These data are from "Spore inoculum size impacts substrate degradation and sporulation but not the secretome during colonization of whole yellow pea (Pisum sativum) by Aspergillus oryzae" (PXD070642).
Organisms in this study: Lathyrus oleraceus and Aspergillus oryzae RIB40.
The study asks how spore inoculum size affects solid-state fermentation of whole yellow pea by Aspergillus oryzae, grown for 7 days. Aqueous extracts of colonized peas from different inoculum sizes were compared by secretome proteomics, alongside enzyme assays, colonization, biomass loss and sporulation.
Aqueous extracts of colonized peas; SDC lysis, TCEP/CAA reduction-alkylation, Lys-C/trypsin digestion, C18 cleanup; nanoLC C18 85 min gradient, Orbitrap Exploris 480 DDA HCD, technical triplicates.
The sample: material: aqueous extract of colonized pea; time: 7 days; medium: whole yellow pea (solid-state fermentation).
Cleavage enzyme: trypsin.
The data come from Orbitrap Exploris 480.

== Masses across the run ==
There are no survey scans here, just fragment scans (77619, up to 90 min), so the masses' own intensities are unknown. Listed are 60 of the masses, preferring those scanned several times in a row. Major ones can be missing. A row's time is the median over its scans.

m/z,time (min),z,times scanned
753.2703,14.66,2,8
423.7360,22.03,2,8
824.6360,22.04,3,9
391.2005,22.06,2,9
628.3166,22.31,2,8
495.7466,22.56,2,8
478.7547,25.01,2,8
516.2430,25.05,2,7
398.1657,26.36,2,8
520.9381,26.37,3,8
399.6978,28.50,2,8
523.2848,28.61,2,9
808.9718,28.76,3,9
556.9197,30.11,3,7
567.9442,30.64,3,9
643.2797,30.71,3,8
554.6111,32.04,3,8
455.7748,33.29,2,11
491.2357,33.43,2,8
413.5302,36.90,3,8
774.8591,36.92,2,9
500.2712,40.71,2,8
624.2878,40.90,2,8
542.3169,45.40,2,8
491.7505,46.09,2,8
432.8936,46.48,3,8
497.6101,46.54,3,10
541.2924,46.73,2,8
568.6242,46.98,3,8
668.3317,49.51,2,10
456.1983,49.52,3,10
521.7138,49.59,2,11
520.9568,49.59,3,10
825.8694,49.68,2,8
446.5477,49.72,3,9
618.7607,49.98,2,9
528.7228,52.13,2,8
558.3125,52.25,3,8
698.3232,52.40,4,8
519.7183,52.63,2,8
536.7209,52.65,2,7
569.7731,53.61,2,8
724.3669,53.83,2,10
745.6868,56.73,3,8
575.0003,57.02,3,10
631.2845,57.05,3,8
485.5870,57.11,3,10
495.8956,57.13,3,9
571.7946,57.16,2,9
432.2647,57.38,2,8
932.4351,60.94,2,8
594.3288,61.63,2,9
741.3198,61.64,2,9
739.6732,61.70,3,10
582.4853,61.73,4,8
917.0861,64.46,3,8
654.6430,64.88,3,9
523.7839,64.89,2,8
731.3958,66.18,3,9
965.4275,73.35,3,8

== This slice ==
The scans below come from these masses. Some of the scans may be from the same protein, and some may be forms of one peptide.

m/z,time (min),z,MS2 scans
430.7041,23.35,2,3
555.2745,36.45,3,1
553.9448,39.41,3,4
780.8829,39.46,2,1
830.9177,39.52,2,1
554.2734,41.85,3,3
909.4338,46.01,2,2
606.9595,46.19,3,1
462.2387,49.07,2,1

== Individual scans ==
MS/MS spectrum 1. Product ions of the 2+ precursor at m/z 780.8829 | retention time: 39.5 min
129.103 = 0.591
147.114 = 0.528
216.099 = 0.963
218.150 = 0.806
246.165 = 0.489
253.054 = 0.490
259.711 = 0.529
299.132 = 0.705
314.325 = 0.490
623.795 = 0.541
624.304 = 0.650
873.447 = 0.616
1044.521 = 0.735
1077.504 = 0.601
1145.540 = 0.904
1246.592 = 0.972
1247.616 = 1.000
Sequence: GGTVTTGNHFNAWAK - 99%
Protein: Endo-1,4-beta-xylanase A (xlnA, Q9HFA4)
Annotation: {"y11": 1246.592, "b3": 216.099, "y10": 1145.540, "y2": 218.150, "y9": 1044.521, "y7": 873.447, "y1-18": 129.103, "y11(2+)": 623.795, "y1": 147.114}

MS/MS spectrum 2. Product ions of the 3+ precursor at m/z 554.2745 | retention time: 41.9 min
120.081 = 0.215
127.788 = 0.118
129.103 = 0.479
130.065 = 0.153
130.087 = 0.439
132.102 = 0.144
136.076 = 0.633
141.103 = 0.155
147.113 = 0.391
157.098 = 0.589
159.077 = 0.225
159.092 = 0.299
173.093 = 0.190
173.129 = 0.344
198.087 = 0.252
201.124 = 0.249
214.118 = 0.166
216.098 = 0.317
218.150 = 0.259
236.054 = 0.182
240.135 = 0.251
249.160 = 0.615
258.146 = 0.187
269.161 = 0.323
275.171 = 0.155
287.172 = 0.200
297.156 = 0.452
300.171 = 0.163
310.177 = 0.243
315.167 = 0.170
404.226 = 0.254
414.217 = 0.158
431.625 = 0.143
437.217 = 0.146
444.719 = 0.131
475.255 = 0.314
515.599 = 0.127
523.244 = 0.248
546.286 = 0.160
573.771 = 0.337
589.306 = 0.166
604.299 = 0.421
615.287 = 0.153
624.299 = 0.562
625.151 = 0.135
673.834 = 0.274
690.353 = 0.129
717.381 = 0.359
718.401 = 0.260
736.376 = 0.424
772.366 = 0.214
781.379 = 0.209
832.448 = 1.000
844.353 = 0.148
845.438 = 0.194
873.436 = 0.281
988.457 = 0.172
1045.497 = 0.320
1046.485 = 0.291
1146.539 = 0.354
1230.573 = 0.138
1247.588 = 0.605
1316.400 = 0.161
Relative to scan 1, this peptide measures about 100.05 Da heavier. The peaks in common include that scan's y1, y2 and y7. Shifted by that mass, divided by the ion's charge: that scan's y11(2+) to 673.834 (y12(2+) here).
Sequence: VGGTVTTGN(+0.98)HFNAWAK - 98%
Protein: Endo-1,4-beta-xylanase A (xlnA, Q9HFA4)
Annotation: {"y11": 1247.588, "b2": 157.098, "y11(2+)": 624.299, "a2": 129.103, "b4-18": 297.156, "y1-17": 130.087, "y6": 736.376, "y1": 147.113, "y10": 1146.539, "y10(2+)": 573.771, "y9": 1045.497, "internal-GGT": 216.098, "immonium W": 159.092, "y7": 873.436, "y12(2+)": 673.834, "y2": 218.150, "y3": 404.226, "internal-GGT-18": 198.087, "internal-GTV-18": 240.135, "y2-17": 201.124, "y9(2+)": 523.244, "internal-GT": 159.077, "immonium F": 120.081, "y15-18(2+)": 772.366, "y15(2+)": 781.379, "a4": 287.172, "internal-GTV": 258.146, "y8": 988.457, "b4": 315.167, "b3": 214.118, "y5": 589.306, "y11-18(2+)": 615.287, "y7(2+)": 437.217, "y11-17": 1230.573}

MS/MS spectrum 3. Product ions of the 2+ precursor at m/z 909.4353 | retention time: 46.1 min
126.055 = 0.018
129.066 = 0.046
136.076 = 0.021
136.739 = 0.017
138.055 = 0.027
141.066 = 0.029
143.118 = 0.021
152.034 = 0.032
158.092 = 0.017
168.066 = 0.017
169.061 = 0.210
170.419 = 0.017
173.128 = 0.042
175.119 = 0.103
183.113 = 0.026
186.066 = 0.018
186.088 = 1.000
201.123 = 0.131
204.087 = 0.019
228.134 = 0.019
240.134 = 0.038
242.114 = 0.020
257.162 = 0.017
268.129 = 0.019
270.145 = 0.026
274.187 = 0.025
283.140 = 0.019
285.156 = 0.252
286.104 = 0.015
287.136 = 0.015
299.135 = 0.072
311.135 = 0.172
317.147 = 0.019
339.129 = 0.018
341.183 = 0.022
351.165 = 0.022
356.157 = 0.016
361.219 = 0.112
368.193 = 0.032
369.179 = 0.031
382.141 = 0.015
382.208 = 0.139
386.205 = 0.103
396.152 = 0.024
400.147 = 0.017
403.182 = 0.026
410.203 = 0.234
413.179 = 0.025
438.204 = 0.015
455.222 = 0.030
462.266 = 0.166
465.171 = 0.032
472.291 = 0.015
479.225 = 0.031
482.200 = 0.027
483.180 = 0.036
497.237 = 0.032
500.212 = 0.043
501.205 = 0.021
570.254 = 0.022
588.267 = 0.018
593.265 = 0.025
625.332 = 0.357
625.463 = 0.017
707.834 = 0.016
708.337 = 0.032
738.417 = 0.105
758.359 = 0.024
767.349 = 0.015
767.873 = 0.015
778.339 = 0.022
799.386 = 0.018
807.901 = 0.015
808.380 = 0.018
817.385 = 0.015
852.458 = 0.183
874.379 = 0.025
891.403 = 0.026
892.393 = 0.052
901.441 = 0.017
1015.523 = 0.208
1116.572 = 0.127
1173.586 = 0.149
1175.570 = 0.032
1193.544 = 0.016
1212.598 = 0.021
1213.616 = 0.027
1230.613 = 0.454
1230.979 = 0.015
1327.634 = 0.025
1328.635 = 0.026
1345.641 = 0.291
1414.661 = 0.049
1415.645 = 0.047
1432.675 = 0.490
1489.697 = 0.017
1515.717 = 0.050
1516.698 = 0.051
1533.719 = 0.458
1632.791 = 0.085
Sequence: GQVTSDGGTYNIYTSVR - 99%
Protein: Endo-1,4-beta-xylanase A (xlnA, Q9HFA4)
Annotation: {"b2": 186.088, "y13": 1432.675, "y14": 1533.719, "y11": 1230.613, "y5": 625.332, "y12": 1345.641, "b3": 285.156, "b2-17": 169.061, "y8": 1015.523, "y7": 852.458, "y4": 462.266, "y10": 1173.586, "internal-VT": 201.123, "y9": 1116.572, "y3": 361.219, "y6": 738.417, "y1": 175.119, "b4": 386.205, "y15": 1632.791, "y14-17": 1516.698, "y14-18": 1515.717, "y13-18": 1414.661, "y13-17": 1415.645, "internal-VT-28": 173.128, "b4-18": 368.193, "b4-17": 369.179, "b5-18": 455.222, "y12-18 isotope": 1328.635, "internal-VT-18": 183.113, "internal-VTSD": 403.182, "y2": 274.187, "y12-18": 1327.634, "y14-18(2+)": 758.359, "b6-18": 570.254, "y11-18": 1212.598, "immonium Y": 136.076, "internal-QV": 228.134, "b3-17": 268.129, "b6": 588.267, "y15-17(2+)": 808.380, "a2": 158.092, "a3": 257.162, "y13-18(2+)": 707.834, "b12": 1193.544, "y15-18(2+)": 807.901}

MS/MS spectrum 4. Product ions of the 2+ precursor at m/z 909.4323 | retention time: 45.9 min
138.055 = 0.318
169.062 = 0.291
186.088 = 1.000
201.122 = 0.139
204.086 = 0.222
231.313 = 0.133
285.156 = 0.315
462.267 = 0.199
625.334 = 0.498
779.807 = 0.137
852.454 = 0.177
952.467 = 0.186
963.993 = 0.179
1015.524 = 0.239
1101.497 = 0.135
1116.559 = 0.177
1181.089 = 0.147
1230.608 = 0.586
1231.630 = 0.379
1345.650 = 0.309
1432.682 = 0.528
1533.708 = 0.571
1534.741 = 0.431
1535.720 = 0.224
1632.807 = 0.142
Same precursor as scan 3 and at about the same time. The peaks in common include that scan's y7, y8, y9, y11, y12, y13, y14 and y15.
Sequence: GQVTSDGGTYNIYTSVR - 99%
Protein: Endo-1,4-beta-xylanase A (xlnA, Q9HFA4)
Annotation: {"b2": 186.088, "y11": 1230.608, "y14": 1533.708, "y13": 1432.682, "y5": 625.334, "b3": 285.156, "y12": 1345.650, "b2-17": 169.062, "y8": 1015.524, "y4": 462.267, "y7": 852.454, "y9": 1116.559, "y15": 1632.807, "internal-VT": 201.122}

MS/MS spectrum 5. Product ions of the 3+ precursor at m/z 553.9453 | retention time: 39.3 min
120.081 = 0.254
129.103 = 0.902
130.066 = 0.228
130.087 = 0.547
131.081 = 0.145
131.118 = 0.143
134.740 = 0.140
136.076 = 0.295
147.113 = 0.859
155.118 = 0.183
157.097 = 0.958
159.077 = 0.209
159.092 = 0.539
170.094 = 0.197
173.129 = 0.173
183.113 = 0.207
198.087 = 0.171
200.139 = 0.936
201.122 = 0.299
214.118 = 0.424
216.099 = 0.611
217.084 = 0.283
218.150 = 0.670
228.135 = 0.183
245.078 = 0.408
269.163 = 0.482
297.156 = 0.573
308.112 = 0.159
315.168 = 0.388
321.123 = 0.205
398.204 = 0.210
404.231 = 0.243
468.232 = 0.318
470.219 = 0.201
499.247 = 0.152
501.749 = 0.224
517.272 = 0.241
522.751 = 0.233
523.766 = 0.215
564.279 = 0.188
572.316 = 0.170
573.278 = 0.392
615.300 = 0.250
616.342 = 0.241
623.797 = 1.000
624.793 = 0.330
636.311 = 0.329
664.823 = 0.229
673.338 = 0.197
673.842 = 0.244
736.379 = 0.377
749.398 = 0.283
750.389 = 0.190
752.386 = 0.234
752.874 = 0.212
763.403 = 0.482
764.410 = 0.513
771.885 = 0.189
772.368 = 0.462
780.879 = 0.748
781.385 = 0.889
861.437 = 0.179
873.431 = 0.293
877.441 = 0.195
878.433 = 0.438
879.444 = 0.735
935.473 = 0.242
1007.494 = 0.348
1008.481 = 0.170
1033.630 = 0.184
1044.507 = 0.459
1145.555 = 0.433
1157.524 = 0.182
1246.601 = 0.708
Against scan 2, this peptide measures about 0.99 Da lighter. The peaks in common include scan 2's b2, b3, b4, y1, y2, y3, y6 and y7. Shifted by that mass, divided by the ion's charge: that scan's y9 to 1044.507, y9(2+) to 522.751, y10 to 1145.555, y10(2+) to 573.278, y11 to 1246.601.
Sequence: VGGTVTTGNHFNAWAK - 99%
Protein: Endo-1,4-beta-xylanase A (xlnA, Q9HFA4)
Annotation: {"y11(2+)": 623.797, "b2": 157.097, "y2-18": 200.139, "a2": 129.103, "y15(2+) isotope": 781.385, "y1": 147.113, "y15(2+)": 780.879, "y11": 1246.601, "y2": 218.150, "internal-GGT": 216.099, "b4-18": 297.156, "y1-17": 130.087, "immonium W": 159.092, "y15-17(2+)": 772.368, "y9": 1044.507, "y10": 1145.555, "b3": 214.118, "y10(2+)": 573.278, "b4": 315.168, "y6": 736.379, "y2-17": 201.122, "y7": 873.431, "immonium F": 120.081, "y11-17(2+)": 615.300, "y12(2+) isotope": 673.842, "y3": 404.231, "b7": 616.342, "y9(2+)": 522.751, "y12-17(2+)": 664.823, "internal-GT": 159.077, "y12(2+)": 673.338, "y15-18(2+)": 771.885, "y10-18(2+)": 564.279, "internal-GGT-18": 198.087, "internal-GT-28": 131.081}

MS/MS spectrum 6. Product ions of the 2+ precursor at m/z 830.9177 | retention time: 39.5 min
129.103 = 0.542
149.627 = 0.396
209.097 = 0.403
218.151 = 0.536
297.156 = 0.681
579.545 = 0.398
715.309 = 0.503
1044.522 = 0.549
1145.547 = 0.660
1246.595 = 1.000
Sequence: VGGTVTTGNHFNAWAK selected as M+1 - 60%; another sequence or form - 40%
Protein: Endo-1,4-beta-xylanase A (xlnA, Q9HFA4), if the peptide is right
Annotation: {"y11": 1246.595, "b4-18": 297.156, "y10": 1145.547, "a2": 129.103, "y2": 218.151}

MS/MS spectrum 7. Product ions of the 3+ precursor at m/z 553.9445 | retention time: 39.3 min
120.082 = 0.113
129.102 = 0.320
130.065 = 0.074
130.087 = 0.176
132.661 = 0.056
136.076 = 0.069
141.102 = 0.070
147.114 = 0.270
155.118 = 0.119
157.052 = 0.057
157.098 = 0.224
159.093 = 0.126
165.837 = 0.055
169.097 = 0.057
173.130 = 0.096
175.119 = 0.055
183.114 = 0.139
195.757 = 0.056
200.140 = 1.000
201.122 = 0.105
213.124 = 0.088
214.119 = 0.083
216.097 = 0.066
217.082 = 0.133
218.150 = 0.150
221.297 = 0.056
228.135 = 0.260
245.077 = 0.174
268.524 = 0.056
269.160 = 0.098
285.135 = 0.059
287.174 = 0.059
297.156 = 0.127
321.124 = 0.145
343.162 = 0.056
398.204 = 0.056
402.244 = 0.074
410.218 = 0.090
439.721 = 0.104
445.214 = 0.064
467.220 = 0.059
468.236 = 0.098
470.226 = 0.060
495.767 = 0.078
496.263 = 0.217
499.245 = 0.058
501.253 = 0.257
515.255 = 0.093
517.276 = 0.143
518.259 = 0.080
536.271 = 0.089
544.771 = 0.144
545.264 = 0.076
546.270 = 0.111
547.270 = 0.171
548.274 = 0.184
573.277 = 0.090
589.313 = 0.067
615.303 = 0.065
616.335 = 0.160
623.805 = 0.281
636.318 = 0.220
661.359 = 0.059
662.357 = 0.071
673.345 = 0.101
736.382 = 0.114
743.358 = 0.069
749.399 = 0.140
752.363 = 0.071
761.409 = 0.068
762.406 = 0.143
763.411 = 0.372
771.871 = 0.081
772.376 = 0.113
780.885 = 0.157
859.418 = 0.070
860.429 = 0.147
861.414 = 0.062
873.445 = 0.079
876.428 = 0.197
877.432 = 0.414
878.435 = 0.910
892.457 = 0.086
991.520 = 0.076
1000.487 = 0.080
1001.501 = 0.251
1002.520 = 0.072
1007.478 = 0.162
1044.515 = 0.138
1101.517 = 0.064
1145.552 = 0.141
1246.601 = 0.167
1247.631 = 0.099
The same precursor as scan 5 and at about the same time. The peaks in common include scan 5's y6, y7, y9, y10, y10(2+), y11, y11(2+) and y15(2+).
Sequence: VGGTVTTGNHFNAWAK - 99%
Protein: Endo-1,4-beta-xylanase A (xlnA, Q9HFA4)
Annotation: {"y2-18": 200.140, "a2": 129.102, "y11(2+)": 623.805, "y1": 147.114, "b2": 157.098, "prec-17(3+)": 548.274, "y1-17": 130.087, "y11": 1246.601, "b7": 616.335, "y15(2+)": 780.885, "y2": 218.150, "y10": 1145.552, "y9": 1044.515, "b4-18": 297.156, "immonium W": 159.093, "y6": 736.382, "y15-17(2+)": 772.376, "immonium F": 120.082, "y2-17": 201.122, "b8": 673.345, "y10(2+)": 573.277, "b11(2+)": 536.271, "b3": 214.119, "y15-18(2+)": 771.871, "y7": 873.445, "y14(2+)": 752.363, "y14-18(2+)": 743.358, "y5": 589.313, "internal-GGT": 216.097}
Further peaks fit a co-eluting peptide: VNEFVDVQR (2+, m/z 553.28): y1 175.119, b3 343.162, y3 402.244, y4 517.276, y6 763.411, y7 892.457

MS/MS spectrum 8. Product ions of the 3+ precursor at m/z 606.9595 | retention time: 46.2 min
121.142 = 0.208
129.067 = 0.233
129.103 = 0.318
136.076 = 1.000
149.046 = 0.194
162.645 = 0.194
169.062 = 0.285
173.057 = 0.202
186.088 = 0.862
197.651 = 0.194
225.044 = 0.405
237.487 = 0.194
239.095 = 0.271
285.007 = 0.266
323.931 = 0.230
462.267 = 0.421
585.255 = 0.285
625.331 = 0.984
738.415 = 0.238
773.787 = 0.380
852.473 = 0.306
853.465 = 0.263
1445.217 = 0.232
Sequence: GQVTSDGGTYNIYTSVR selected as M+1 - 90%
Protein: Endo-1,4-beta-xylanase A (xlnA, Q9HFA4)
Annotation: {"immonium Y": 136.076, "y5": 625.331, "b2": 186.088, "y4": 462.267, "b2-17": 169.062, "y6": 738.415, "internal-DG": 173.057}

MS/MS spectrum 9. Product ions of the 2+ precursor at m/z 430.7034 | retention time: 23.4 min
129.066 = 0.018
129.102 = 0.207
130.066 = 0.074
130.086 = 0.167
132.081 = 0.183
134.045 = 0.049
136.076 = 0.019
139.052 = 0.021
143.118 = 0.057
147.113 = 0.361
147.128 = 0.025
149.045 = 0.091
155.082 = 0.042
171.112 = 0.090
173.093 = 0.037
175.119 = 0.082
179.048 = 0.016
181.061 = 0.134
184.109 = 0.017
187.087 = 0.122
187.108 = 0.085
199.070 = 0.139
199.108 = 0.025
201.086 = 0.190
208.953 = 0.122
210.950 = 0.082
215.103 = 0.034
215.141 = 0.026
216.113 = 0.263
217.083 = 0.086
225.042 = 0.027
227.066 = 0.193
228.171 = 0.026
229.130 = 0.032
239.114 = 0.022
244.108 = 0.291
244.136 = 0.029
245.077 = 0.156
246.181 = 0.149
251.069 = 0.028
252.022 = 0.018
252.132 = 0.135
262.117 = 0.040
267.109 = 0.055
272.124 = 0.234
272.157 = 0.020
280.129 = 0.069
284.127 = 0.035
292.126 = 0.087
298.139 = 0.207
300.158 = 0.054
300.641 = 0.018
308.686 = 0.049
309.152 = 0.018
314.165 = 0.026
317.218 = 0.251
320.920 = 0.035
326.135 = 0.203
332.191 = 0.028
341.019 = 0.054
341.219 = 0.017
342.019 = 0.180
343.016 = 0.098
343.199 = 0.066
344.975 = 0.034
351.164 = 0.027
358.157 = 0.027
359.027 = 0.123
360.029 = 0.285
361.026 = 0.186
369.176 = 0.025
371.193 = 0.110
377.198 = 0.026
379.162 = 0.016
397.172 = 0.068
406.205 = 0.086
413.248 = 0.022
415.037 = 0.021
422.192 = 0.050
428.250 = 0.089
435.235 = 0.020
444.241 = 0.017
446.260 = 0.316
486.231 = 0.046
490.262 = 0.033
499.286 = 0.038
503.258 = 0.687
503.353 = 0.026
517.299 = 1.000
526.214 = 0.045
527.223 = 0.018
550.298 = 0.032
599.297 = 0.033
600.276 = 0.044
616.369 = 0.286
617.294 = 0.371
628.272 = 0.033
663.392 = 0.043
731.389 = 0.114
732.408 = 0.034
Sequence: none found
A peptide near this m/z would explain some peaks: EDVAEAVK (2+, m/z 430.72): y1 147.113, b2 245.077, y2 246.181, y3 317.218, y4 446.260, y5 517.299, y6 616.369, y7 731.389

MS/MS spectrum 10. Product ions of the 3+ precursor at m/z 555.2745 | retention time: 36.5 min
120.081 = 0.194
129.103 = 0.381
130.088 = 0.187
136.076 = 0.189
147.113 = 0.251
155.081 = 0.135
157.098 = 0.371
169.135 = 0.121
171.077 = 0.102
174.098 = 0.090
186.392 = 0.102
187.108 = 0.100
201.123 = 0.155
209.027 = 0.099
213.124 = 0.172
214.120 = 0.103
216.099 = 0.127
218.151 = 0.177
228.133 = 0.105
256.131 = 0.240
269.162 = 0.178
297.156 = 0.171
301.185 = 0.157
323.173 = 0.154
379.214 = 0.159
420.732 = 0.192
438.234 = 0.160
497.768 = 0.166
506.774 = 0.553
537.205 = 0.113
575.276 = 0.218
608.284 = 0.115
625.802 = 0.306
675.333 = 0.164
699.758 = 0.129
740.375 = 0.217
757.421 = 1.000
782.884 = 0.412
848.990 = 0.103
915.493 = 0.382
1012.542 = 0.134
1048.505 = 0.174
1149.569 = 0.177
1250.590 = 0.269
Compared with scan 5, the neutral mass is about 3.99 Da heavier. The peaks in common include scan 5's b2, b3, y1 and y2. Shifted by that mass, divided by the ion's charge: that scan's y6 to 740.375, y9 to 1048.505, y10(2+) to 575.276, y11 to 1250.590, y11(2+) to 625.802.
Sequence: VGGTVTTGNHFNAW(+3.99)AK - 75%; another sequence or form - 25%
Protein: Endo-1,4-beta-xylanase A (xlnA, Q9HFA4), if the peptide is right
Annotation: {"y15(2+)": 782.884, "a2": 129.103, "b2": 157.098, "y11(2+)": 625.802, "y11": 1250.590, "y1": 147.113, "y10(2+)": 575.276, "y6": 740.375, "immonium F": 120.081, "y1-17": 130.088, "y2": 218.151, "y9": 1048.505, "y5(2+)": 297.156, "y12(2+)": 675.333, "y2-17": 201.123, "internal-GGT": 216.099, "b3": 214.120}

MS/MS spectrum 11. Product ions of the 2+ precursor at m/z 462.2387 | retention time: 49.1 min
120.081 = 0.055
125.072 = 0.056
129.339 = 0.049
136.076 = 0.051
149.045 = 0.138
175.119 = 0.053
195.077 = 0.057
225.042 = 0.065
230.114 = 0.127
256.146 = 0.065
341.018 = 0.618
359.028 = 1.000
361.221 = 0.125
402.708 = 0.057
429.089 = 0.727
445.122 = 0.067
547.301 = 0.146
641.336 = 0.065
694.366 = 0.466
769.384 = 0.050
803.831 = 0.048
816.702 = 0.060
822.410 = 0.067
Sequence: TQFWSVR - 99%
Protein: Endo-1,4-beta-xylanase A (xlnA, Q9HFA4)
Annotation: {"y5": 694.366, "y4": 547.301, "b2": 230.114, "y3": 361.221, "y6": 822.410, "y6-18(2+)": 402.708, "immonium F": 120.081, "y1": 175.119}

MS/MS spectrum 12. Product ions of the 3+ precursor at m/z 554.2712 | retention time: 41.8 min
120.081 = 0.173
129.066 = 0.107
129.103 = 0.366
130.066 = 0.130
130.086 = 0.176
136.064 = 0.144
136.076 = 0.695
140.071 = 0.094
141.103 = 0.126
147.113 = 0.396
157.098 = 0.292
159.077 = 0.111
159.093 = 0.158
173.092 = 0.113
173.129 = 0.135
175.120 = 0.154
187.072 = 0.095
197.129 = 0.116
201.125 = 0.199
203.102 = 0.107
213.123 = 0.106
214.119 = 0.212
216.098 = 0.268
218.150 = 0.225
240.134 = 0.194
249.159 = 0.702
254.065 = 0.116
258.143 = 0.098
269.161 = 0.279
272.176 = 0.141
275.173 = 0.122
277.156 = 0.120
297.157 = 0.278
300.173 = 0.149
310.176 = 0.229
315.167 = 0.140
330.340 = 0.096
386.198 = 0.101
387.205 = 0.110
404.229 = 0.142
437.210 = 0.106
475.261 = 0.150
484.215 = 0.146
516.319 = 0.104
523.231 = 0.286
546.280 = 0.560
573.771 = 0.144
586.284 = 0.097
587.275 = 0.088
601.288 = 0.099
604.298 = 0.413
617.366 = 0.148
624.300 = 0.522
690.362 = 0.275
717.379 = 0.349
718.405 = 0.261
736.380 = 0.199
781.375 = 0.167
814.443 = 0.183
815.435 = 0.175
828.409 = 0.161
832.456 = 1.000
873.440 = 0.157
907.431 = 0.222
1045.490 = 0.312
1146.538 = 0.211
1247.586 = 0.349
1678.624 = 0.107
Same precursor as scan 2 and at about the same time. Shared peaks include that scan's y6, y7, y9, y10, y10(2+), y11, y11(2+) and y15(2+).
Sequence: VGGTVTTGN(+0.98)HFNAWAK - 95%
Protein: Endo-1,4-beta-xylanase A (xlnA, Q9HFA4)
Annotation: {"y11(2+)": 624.300, "y1": 147.113, "a2": 129.103, "y11": 1247.586, "y9": 1045.490, "b2": 157.098, "b4-18": 297.157, "internal-GGT": 216.098, "y2": 218.150, "b10-18": 907.431, "b3": 214.119, "y10": 1146.538, "y6": 736.380, "y2-17": 201.125, "internal-GTV-18": 240.134, "y1-17": 130.086, "immonium F": 120.081, "y15(2+)": 781.375, "immonium W": 159.093, "y7": 873.440, "y10(2+)": 573.771, "y3": 404.229, "b4": 315.167, "y3-17": 387.205, "internal-GTV": 258.143}

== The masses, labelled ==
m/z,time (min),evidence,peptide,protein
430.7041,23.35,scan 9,unassigned,-
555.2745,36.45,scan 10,VGGTVTTGNHFNAW(+3.99)AK (uncertain),"xlnA, if the peptide is right"
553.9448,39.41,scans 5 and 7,VGGTVTTGNHFNAWAK,xlnA
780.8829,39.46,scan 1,GGTVTTGNHFNAWAK,xlnA
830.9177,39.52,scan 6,VGGTVTTGNHFNAWAK selected as M+1 (uncertain),"xlnA, if the peptide is right"
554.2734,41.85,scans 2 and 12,VGGTVTTGN(+0.98)HFNAWAK,xlnA
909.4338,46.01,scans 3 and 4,GQVTSDGGTYNIYTSVR,xlnA
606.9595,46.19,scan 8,GQVTSDGGTYNIYTSVR selected as M+1,xlnA
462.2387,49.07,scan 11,TQFWSVR,xlnA

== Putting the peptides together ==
- Scans 1, 2, 3, 4, 5, 7, 8, 11 and 12: 4 peptides of Endo-1,4-beta-xylanase A (xlnA, Q9HFA4). These scans cover residues 148-164, 177-183 and 188-203 of its 232 residues. Scans 6 and 10 may belong here too.